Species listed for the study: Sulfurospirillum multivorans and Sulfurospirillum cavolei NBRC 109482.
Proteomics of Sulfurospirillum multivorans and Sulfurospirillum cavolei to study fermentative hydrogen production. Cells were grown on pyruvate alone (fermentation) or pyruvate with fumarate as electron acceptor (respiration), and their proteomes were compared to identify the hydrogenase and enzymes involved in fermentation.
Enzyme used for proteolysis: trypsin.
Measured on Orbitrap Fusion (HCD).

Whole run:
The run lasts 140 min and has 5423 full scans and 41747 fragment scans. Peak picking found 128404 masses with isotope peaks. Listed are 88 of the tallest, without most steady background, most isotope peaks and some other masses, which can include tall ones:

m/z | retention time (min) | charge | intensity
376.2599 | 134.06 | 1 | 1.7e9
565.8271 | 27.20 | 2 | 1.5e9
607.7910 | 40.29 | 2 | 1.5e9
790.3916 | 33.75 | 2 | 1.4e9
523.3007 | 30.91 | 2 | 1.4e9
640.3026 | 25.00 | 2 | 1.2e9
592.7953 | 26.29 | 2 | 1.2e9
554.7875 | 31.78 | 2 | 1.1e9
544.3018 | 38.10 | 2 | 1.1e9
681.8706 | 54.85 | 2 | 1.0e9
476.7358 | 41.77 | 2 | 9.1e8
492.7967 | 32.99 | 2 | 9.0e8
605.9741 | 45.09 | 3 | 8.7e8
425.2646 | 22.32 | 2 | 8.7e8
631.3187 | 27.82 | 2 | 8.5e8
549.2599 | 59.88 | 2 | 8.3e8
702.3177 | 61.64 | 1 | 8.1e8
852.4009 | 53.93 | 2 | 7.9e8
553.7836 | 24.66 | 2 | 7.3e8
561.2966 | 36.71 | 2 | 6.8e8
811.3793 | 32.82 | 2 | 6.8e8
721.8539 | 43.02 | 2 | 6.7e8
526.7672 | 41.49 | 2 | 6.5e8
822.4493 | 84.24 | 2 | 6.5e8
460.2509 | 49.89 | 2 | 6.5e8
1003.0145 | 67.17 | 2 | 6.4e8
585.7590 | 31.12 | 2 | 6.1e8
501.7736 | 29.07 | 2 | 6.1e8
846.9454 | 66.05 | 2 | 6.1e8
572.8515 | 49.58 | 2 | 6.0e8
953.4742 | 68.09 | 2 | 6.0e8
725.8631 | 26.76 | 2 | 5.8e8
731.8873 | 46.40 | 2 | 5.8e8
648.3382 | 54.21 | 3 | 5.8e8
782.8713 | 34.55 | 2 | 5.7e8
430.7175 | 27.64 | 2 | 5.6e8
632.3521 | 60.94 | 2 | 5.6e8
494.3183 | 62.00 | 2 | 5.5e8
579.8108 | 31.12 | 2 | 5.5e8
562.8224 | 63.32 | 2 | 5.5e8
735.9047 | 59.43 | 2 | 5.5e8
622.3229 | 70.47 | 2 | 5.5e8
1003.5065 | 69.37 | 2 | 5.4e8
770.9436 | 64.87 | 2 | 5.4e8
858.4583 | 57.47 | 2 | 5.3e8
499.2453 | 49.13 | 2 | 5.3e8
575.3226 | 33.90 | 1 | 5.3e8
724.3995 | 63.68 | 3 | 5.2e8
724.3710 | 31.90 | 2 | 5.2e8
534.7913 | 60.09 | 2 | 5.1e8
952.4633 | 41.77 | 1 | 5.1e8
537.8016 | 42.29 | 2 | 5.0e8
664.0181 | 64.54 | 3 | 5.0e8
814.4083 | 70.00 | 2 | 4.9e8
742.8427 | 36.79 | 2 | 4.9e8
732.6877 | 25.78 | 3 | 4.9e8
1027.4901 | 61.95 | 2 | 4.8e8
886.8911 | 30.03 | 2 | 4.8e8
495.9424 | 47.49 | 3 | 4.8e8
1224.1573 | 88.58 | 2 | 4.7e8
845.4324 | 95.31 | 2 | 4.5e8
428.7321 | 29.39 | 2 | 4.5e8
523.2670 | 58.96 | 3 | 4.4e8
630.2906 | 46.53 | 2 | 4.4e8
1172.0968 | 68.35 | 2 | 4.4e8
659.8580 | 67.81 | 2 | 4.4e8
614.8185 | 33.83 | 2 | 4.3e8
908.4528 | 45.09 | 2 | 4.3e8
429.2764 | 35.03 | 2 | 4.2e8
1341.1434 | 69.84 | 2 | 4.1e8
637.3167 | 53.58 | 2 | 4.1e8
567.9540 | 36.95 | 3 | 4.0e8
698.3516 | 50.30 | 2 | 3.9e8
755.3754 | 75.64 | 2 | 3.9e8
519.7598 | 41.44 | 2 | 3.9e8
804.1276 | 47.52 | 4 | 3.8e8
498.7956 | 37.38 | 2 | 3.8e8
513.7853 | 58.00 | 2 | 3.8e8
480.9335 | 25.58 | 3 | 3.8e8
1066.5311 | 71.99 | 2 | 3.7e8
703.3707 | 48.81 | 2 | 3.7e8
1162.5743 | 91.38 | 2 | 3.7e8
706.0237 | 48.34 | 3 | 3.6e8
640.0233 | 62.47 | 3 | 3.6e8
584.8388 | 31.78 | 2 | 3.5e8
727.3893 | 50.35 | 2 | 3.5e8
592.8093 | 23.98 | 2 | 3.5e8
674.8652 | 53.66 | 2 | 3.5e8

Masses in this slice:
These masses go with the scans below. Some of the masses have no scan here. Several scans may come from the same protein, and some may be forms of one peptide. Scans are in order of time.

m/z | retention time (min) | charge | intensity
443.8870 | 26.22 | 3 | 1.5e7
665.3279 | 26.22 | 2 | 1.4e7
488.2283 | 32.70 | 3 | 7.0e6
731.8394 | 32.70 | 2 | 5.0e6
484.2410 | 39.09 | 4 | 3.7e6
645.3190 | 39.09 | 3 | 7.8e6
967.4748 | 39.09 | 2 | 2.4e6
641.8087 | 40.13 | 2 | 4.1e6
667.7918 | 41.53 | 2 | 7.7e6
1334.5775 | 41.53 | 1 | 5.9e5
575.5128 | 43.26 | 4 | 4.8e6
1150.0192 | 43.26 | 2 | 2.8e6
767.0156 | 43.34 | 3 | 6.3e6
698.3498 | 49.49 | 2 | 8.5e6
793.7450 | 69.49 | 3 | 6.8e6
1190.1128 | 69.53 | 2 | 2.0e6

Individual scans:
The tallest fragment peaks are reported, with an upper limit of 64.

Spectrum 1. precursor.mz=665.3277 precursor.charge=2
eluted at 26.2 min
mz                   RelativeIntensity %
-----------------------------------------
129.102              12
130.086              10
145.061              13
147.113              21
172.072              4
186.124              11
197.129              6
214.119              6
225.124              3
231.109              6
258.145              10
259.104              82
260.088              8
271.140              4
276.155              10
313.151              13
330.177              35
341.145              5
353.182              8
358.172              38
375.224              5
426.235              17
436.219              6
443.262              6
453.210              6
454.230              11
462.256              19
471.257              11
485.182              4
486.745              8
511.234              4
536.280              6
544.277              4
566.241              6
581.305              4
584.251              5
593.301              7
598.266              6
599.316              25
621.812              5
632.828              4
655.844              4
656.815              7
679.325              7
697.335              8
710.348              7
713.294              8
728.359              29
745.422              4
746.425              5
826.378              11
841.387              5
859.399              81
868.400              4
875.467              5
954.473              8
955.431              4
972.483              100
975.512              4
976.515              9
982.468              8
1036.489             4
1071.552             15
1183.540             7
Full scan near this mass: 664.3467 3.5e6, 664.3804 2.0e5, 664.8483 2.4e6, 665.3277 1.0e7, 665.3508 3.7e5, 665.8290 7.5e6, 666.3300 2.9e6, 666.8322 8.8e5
Match: SGNVLMEHSVEK (confidence 0.99)
Protein: Isocitrate dehydrogenase [NADP] (icd, A0AA86ANI6)
Fragment assignments:
mz,ion
129.102,y1-H2O
130.086,y1-NH3
145.061,b2
147.113,y1
172.072,internal GN
186.124,internal NV-CO
214.119,internal NV
231.109,a3
258.145,y2-H2O
259.104,b3
271.140,internal GNV
276.155,y2
330.177,a4
341.145,b4-NH3
358.172,b4
375.224,y3
443.262,a5
453.210,internal EHSV
454.230,b5-NH3
462.256,y4
471.257,b5
485.182,internal MEHS
486.745,y8^2
511.234,internal LMEH
536.280,y9^2
581.305,y5-H2O
593.301,y10^2
599.316,y5
621.812,y11^2
656.815,parent-NH3^2
710.348,y6-H2O
728.359,y6
841.387,y7-H2O
859.399,y7
868.400,b8
954.473,y8-H2O
955.431,b9
972.483,y8
1036.489,b10-H2O
1071.552,y9
1183.540,b11

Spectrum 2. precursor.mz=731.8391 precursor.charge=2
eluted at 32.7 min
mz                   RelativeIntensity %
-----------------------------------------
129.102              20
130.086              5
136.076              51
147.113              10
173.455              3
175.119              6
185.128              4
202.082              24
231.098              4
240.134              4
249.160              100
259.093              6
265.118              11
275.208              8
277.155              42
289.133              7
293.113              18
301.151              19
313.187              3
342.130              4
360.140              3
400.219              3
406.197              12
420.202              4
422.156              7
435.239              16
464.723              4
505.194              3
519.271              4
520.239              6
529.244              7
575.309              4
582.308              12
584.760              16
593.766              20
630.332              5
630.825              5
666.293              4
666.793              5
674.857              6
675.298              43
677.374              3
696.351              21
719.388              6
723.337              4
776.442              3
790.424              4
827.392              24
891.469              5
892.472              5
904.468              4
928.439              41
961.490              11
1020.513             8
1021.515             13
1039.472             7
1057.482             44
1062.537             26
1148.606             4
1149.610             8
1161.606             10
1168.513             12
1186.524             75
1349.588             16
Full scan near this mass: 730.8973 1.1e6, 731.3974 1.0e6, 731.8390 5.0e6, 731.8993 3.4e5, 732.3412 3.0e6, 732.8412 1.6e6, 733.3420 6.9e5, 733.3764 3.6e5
Match: IYEETMNFC[+57.0215]KK (confidence 0.99)
Protein: Isocitrate dehydrogenase [NADP] (icd, A0AA86ANI6)
Fragment assignments:
mz,ion
129.102,y1-H2O
130.086,y1-NH3
136.076,immonium Y
147.113,y1
231.098,internal ET
249.160,a2
259.093,internal EE
265.118,internal YE-CO
275.208,y2
277.155,b2
289.133,internal C[+57.0215]K
293.113,internal YE
342.130,internal EET-H2O
360.140,internal EET
406.197,b3
422.156,internal YEE
435.239,y3
464.723,y7^2
520.239,y8-H2O^2
529.244,y8^2
582.308,y4
584.760,y9-H2O^2
593.766,y9^2
666.293,y10-H2O^2
666.793,y10-H2O^2+i
675.298,y10^2
696.351,y5
827.392,y6
928.439,y7
1039.472,y8-H2O
1057.482,y8
1168.513,y9-H2O
1186.524,y9
1349.588,y10
Likely also present: IAQKEDVNFIQR (2+), giving y1 175.119, b2 185.128, b3 313.187, y5 677.374, y6 776.442, y7 891.469, y8 1020.513, y9 1148.606

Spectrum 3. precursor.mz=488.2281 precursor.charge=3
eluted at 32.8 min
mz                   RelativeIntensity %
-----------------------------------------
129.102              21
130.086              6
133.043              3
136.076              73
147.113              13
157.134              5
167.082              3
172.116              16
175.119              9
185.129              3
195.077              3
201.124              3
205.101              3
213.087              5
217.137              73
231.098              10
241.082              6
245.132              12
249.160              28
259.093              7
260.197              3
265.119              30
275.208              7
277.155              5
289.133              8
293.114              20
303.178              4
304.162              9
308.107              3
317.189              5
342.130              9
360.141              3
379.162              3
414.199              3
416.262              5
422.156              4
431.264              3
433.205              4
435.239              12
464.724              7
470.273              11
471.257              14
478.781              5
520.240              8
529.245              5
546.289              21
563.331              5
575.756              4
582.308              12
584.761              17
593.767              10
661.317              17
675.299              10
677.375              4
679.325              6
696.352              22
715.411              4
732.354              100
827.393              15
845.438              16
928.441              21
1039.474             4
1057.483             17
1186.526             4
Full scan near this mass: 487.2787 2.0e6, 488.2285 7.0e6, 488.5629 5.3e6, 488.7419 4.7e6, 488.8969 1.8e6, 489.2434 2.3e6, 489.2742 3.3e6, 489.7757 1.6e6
The same neutral mass as scan 2, at another charge and at about the same time. Recurring here: that scan's y6, y7, y7^2, y8, y8^2, y9, y9^2 and y10^2.
Match: IYEETMNFC[+57.0215]KK (confidence 0.99)
Protein: Isocitrate dehydrogenase [NADP] (icd, A0AA86ANI6)
Fragment assignments:
mz,ion
129.102,y1-H2O
130.086,y1-NH3
133.043,immonium C(cam)
136.076,immonium Y
147.113,y1
249.160,a2
275.208,y2
277.155,b2
342.130,internal EET-H2O
360.141,internal EET
414.199,y6^2
422.156,internal YEE
435.239,y3
464.724,y7^2
520.240,y8-H2O^2
529.245,y8^2
582.308,y4
584.761,y9-H2O^2
593.767,y9^2
675.299,y10^2
679.325,y5-NH3
696.352,y5
827.393,y6
928.441,y7
1039.474,y8-H2O
1057.483,y8
1186.526,y9
Likely also present: MIADIEER (2+), giving y1 175.119, b2 245.132, y2 304.162, y3 433.205, y4 546.289, y5 661.317, y6 732.354, y7 845.438

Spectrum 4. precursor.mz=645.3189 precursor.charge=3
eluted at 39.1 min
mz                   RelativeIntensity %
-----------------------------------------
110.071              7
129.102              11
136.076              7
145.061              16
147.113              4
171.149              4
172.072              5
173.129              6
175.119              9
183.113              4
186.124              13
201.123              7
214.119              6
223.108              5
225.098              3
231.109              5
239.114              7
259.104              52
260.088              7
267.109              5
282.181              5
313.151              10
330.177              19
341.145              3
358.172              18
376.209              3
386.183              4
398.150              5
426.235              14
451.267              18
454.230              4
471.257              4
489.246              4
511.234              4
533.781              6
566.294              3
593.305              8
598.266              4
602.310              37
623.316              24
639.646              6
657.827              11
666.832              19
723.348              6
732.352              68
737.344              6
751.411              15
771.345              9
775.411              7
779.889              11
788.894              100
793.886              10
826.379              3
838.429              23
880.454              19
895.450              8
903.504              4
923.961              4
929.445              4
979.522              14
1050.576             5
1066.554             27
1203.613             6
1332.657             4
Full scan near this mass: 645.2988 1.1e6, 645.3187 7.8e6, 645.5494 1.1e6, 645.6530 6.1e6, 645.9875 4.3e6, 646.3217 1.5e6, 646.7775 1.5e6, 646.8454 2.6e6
Against scan 1, this peptide measures about 604.29 Da heavier. The peaks in common include scan 1's b2, b3, b4 and b5. Shifted by that mass: that scan's y1 to 751.411 (y6 here), y2 to 880.454 (y7 here), y3 to 979.522 (y8 here), y4 to 1066.554 (y9 here), y5 to 1203.613 (y10 here).
Match: SGNVLMEHSVEKGDIYR (confidence 0.99)
Protein: Isocitrate dehydrogenase [NADP] (icd, A0AA86ANI6)
Fragment assignments:
mz,ion
110.071,immonium H
136.076,immonium Y
145.061,b2
172.072,internal GN
175.119,y1
186.124,internal KG
214.119,internal NV
225.098,internal HS
231.109,a3
239.114,internal EH-CO
259.104,b3
267.109,internal EH
330.177,a4
341.145,b4-NH3
358.172,b4
376.209,y6^2
398.150,internal MEH
451.267,y3
454.230,b5-NH3
471.257,b5
511.234,internal LMEH
533.781,y9^2
566.294,y4
593.305,y10-H2O^2
602.310,y10^2
623.316,y5
639.646,parent-NH3^3
657.827,y11-H2O^2
666.832,y11^2
723.348,y12-H2O^2
732.352,y12^2
751.411,y6
779.889,y13-H2O^2
788.894,y13^2
838.429,y14^2
880.454,y7
895.450,y15^2
923.961,y16^2
979.522,y8
1066.554,y9
1203.613,y10
1332.657,y11

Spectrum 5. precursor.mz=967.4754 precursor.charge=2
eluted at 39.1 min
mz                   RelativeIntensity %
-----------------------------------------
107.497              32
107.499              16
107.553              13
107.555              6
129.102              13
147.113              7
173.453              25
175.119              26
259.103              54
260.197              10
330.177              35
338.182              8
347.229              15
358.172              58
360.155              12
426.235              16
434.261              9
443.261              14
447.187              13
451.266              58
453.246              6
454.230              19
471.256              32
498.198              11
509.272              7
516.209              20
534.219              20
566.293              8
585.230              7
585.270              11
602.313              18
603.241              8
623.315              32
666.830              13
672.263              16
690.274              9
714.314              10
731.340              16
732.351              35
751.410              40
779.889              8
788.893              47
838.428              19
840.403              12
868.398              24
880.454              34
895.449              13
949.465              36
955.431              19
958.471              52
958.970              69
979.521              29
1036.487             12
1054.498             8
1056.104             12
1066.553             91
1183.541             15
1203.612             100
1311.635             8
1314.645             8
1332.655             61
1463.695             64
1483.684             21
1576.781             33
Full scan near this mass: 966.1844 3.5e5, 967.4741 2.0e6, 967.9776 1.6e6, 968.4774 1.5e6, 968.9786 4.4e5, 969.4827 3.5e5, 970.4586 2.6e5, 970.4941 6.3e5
Same neutral mass as scan 4, in a different charge state and at about the same time. Shared peaks include that scan's y10, y10^2, y11, y11^2, y12^2, y13^2, y14^2 and y15^2.
Match: SGNVLMEHSVEKGDIYR (confidence 0.99)
Protein: Isocitrate dehydrogenase [NADP] (icd, A0AA86ANI6)
Fragment assignments:
mz,ion
175.119,y1
259.103,b3
330.177,a4
338.182,y2
358.172,b4
443.261,a5
451.266,y3
453.246,b5-H2O
454.230,b5-NH3
471.256,b5
566.293,y4
585.270,b6-NH3
602.313,y10^2
623.315,y5
666.830,y11^2
714.314,b7-NH3
731.340,b7
732.351,y12^2
751.410,y6
779.889,y13-H2O^2
788.893,y13^2
838.428,y14^2
840.403,a8
868.398,b8
880.454,y7
895.449,y15^2
955.431,b9
958.471,parent-H2O^2
958.970,parent-NH3^2
979.521,y8
1036.487,b10-H2O
1054.498,b10
1066.553,y9
1183.541,b11
1203.612,y10
1311.635,b12
1314.645,y11-H2O
1332.655,y11
1463.695,y12
1483.684,b14
1576.781,y13

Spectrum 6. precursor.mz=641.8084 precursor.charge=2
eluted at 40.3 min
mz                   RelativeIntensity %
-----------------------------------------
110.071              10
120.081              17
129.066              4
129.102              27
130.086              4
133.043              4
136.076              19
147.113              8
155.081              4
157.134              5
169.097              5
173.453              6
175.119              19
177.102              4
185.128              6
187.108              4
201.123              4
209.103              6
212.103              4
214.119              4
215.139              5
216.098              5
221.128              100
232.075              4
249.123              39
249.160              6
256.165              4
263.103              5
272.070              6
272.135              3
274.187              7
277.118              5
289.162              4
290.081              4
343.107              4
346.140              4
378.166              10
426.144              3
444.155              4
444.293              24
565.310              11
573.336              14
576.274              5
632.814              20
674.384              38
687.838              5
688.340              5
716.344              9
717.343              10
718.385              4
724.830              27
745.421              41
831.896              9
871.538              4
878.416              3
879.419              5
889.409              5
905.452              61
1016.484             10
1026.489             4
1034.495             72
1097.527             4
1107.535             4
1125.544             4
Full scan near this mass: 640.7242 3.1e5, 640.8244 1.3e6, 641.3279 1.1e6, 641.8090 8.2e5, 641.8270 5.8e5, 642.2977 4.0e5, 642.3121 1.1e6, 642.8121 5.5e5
Match: TFEC[+57.0215]ATEGIVR (confidence 0.99)
Protein: Isocitrate dehydrogenase [NADP] (icd, A0AA86ANI6)
Fragment assignments:
mz,ion
120.081,immonium F
133.043,immonium C(cam)
175.119,y1
221.128,a2
232.075,internal C[+57.0215]A
249.123,b2
272.070,internal EC[+57.0215]-H2O
274.187,y2
277.118,internal FE
290.081,internal EC[+57.0215]
378.166,b3
444.293,y4
573.336,y5
674.384,y6
745.421,y7
905.452,y8
1016.484,y9-H2O
1034.495,y9

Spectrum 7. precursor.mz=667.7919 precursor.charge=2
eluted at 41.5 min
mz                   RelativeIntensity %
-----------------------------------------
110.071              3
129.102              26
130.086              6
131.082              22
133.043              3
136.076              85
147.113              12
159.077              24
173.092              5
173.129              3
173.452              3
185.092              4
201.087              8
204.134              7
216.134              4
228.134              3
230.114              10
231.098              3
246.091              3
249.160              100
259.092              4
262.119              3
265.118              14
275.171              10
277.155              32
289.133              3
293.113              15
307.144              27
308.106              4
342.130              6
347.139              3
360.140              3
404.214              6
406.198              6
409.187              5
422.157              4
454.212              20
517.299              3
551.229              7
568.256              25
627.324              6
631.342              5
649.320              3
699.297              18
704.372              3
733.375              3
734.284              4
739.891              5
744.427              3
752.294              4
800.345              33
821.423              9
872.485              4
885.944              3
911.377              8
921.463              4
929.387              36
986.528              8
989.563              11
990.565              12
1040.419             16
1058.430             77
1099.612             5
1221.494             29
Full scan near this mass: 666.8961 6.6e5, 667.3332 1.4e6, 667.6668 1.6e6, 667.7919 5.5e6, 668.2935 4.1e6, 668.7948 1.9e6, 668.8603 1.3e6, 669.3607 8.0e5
Against scan 3, this peptide measures about 128.09 Da lighter. Shared peaks include that scan's b2 and y1. Moved by the same mass: that scan's y3 to 307.144 (y2 here), y4 to 454.212 (y3 here), y5 to 568.256 (y4 here), y6 to 699.297 (y5 here), y7 to 800.345 (y6 here).
Match: IYEETMNFC[+57.0215]K (confidence 0.99)
Protein: Isocitrate dehydrogenase [NADP] (icd, A0AA86ANI6)
Fragment assignments:
mz,ion
129.102,y1-H2O
130.086,y1-NH3
133.043,immonium C(cam)
136.076,immonium Y
147.113,y1
231.098,internal ET
246.091,internal MN
249.160,a2
259.092,internal EE
262.119,internal NF
265.118,internal YE-CO
277.155,b2
289.133,y2-H2O
293.113,internal YE
307.144,y2
308.106,internal FC[+57.0215]
342.130,internal EET-H2O
347.139,internal TMN
360.140,internal EET
406.198,b3
422.157,internal YEE
454.212,y3
551.229,y4-NH3
568.256,y4
699.297,y5
800.345,y6
911.377,y7-H2O
929.387,y7
1040.419,y8-H2O
1058.430,y8
1221.494,y9
Likely also present: SAAEYANGHINGAINIEAGK (3+), giving b2 159.077, y2 204.134, b3 230.114, y3 275.171, y4 404.214, y5 517.299, y6 631.342, y7 744.427, y9 872.485, y10 986.528, y11 1099.612

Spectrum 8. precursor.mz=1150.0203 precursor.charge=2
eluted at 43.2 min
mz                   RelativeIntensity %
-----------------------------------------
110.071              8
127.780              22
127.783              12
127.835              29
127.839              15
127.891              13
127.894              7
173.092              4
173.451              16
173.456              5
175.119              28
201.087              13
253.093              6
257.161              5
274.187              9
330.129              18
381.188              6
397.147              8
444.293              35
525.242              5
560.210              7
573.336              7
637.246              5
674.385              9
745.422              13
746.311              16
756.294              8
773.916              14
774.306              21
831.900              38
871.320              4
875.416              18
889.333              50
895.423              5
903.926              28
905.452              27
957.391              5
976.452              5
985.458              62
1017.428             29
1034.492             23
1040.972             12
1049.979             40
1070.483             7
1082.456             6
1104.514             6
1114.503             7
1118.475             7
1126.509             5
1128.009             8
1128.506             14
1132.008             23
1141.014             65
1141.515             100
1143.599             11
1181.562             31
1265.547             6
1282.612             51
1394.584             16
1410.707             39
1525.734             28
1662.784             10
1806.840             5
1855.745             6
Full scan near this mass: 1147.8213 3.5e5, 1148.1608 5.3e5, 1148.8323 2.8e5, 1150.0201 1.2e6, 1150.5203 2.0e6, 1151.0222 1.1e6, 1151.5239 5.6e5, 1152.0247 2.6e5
Compared with scan 6, this peptide measures about 1016.42 Da heavier. Recurring here: scan 6's y1, y2, y4, y5, y6, y7, y8 and y9. Moved by the same mass: scan 6's b2 to 1265.547 (b11 here), b3 to 1394.584 (b12 here).
Match: AEEYGSHDKTFEC[+57.0215]ATEGIVR (confidence 0.99)
Protein: Isocitrate dehydrogenase [NADP] (icd, A0AA86ANI6)
Fragment assignments:
mz,ion
110.071,immonium H
173.092,a2
175.119,y1
201.087,b2
253.093,internal HD
257.161,y2-NH3
274.187,y2
330.129,b3
381.188,internal HDK
397.147,internal GSHD
444.293,y4
573.336,y5
637.246,b6
674.385,y6
745.422,y7
746.311,a7
756.294,b7-H2O
774.306,b7
831.900,y14^2
871.320,b8-H2O
875.416,y15^2
889.333,b8
903.926,y16^2
905.452,y8
976.452,y17-H2O^2
985.458,y17^2
1017.428,b9
1034.492,y9
1040.972,y18-H2O^2
1049.979,y18^2
1114.503,y19^2
1118.475,b10
1141.014,parent-H2O^2
1141.515,parent-NH3^2
1181.562,y10
1265.547,b11
1282.612,y11
1394.584,b12
1410.707,y12
1525.734,y13
1662.784,y14
1806.840,y16
1855.745,b16

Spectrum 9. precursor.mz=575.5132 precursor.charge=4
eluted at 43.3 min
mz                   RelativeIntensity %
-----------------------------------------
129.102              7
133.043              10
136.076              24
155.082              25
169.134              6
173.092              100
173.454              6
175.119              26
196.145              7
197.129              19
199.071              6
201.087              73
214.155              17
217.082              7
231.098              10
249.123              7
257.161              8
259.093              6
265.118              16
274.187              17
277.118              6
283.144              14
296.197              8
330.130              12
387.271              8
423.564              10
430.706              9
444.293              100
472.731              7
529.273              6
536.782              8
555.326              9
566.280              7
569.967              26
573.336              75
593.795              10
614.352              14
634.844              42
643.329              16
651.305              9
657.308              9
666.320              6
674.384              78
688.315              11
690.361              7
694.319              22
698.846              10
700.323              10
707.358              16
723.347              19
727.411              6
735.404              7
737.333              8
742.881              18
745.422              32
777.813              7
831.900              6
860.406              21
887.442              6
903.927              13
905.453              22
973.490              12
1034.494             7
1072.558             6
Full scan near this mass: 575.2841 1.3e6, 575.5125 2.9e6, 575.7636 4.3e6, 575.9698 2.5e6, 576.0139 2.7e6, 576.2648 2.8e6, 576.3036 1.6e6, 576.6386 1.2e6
Same neutral mass as scan 8, in a different charge state and at about the same time. Recurring here: scan 8's y4, y5, y6, y7, y8, y9, y14^2 and y16^2.
Match: AEEYGSHDKTFEC[+57.0215]ATEGIVR (confidence 0.99)
Protein: Isocitrate dehydrogenase [NADP] (icd, A0AA86ANI6)
Fragment assignments:
mz,ion
133.043,immonium C(cam)
136.076,immonium Y
173.092,a2
175.119,y1
201.087,b2
231.098,internal TE
249.123,internal TF
257.161,y2-NH3
259.093,internal EE
274.187,y2
277.118,internal FE
330.130,b3
387.271,y3
444.293,y4
555.326,y5-H2O
573.336,y5
657.308,y17^3
674.384,y6
700.323,y18^3
727.411,y7-H2O
745.422,y7
777.813,b13^2
831.900,y14^2
887.442,y8-H2O
903.927,y16^2
905.453,y8
1034.494,y9
Likely also present: QISEPVVIHSIC[+57.0215]STR (3+), giving y6 723.347, y7 860.406, y8 973.490, y9 1072.558

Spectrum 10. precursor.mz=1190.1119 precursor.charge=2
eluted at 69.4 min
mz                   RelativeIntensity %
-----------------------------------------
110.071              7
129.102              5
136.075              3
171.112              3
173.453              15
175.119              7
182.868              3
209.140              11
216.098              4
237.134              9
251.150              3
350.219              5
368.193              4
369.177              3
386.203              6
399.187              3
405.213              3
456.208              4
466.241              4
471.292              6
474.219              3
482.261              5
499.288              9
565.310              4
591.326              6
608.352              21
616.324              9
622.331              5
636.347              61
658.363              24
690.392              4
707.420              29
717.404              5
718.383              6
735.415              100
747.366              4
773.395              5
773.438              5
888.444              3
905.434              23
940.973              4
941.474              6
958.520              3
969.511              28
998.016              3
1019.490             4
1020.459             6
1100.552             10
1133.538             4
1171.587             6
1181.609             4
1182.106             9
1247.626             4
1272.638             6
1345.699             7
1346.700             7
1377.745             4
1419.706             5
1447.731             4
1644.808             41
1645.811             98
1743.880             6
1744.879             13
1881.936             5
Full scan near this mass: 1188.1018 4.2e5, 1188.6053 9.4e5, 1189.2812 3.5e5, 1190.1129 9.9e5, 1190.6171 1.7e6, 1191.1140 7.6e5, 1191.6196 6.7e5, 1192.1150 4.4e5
Match: GITNLHVPSDVIIDASMPAC[+57.0215]IR (confidence 0.99)
Protein: Isocitrate dehydrogenase [NADP] (icd, A0AA86ANI6)
Fragment assignments:
mz,ion
110.071,immonium H
171.112,b2
175.119,y1
209.140,internal HV-CO
216.098,internal TN
237.134,internal HV
251.150,internal LH
350.219,internal LHV
368.193,b4-H2O
369.177,b4-NH3
386.203,b4
399.187,internal VPSD
466.241,internal TNLH
471.292,a5
482.261,b5-NH3
499.288,b5
608.352,a6
616.324,y5
636.347,b6
707.420,a7
717.404,b7-H2O
718.383,b7-NH3
735.415,b7
747.366,y6
905.434,y8
940.973,y17^2
941.474,y17^2+i
1020.459,y9
1133.538,y10
1181.609,parent-NH3^2
1182.106,parent-NH3^2+i
1345.699,y12
1346.700,y12+i
1644.808,y15
1743.880,y16

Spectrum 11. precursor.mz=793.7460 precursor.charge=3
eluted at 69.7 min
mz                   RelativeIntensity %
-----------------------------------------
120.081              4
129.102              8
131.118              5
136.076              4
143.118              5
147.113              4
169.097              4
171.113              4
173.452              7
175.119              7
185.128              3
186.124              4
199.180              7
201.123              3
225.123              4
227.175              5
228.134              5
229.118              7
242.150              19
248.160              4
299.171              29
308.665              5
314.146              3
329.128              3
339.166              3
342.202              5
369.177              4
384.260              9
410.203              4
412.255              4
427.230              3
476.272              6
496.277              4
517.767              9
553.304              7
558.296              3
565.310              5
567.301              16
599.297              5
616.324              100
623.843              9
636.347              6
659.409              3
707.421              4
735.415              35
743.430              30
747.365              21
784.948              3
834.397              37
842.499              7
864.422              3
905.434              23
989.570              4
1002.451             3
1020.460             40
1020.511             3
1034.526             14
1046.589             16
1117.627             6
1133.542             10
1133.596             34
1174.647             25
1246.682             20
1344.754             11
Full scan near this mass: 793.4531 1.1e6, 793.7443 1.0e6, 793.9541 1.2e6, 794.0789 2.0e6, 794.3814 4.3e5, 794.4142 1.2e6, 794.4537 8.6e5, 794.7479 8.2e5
The same neutral mass as scan 10, at another charge and at about the same time. Shared peaks include that scan's b6, b7, y1, y5, y6, y8, y9 and y10.
Match: GITNLHVPSDVIIDASMPAC[+57.0215]IR (confidence 0.99)
Protein: Isocitrate dehydrogenase [NADP] (icd, A0AA86ANI6)
Fragment assignments:
mz,ion
143.118,a2
169.097,internal PA
171.113,b2
175.119,y1
199.180,internal II-CO
201.123,internal ID-CO
227.175,internal II
228.134,internal NL
229.118,internal ID
308.665,y5^2
329.128,internal PAC[+57.0215]
342.202,internal IID
369.177,b4-NH3
517.767,b10^2
558.296,b11-H2O^2
567.301,b11^2
599.297,y5-NH3
616.324,y5
623.843,b12^2
636.347,b6
707.421,a7
735.415,b7
747.365,y6
834.397,y7
905.434,y8
1002.451,y9-H2O
1020.460,y9
1034.526,b10
1133.542,y10
1133.596,b11
1246.682,b12
Likely also present: IQGIGAGFVPAVLDTK (2+), giving y1 147.113, b2 242.150, y2 248.160, b3 299.171, b4 412.255, y4 476.272, y7 743.430, y8 842.499, y9 989.570, y10 1046.589, y11 1117.627, y12 1174.647, y14 1344.754

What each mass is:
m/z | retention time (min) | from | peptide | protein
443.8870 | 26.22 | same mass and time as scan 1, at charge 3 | SGNVLMEHSVEK | icd
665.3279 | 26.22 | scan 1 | SGNVLMEHSVEK | icd
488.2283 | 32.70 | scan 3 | IYEETMNFC[+57.0215]KK | icd
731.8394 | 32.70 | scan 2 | IYEETMNFC[+57.0215]KK | icd
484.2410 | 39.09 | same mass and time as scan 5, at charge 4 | SGNVLMEHSVEKGDIYR | icd
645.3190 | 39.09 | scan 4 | SGNVLMEHSVEKGDIYR | icd
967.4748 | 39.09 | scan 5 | SGNVLMEHSVEKGDIYR | icd
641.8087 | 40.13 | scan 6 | TFEC[+57.0215]ATEGIVR | icd
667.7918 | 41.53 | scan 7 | IYEETMNFC[+57.0215]K | icd
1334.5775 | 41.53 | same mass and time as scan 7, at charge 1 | IYEETMNFC[+57.0215]K | icd
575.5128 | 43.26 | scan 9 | AEEYGSHDKTFEC[+57.0215]ATEGIVR | icd
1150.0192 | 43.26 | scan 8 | AEEYGSHDKTFEC[+57.0215]ATEGIVR | icd
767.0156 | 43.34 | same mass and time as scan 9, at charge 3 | AEEYGSHDKTFEC[+57.0215]ATEGIVR | icd
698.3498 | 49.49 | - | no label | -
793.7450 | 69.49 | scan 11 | GITNLHVPSDVIIDASMPAC[+57.0215]IR | icd
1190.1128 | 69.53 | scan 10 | GITNLHVPSDVIIDASMPAC[+57.0215]IR | icd

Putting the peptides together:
- Scans 1, 2, 3, 4, 5, 6, 7, 8, 9, 10 and 11: 7 peptides of Isocitrate dehydrogenase [NADP] (icd, A0AA86ANI6). These scans cover residues 339-360, 387-397, 419-438 and 444-460 of its 745 residues.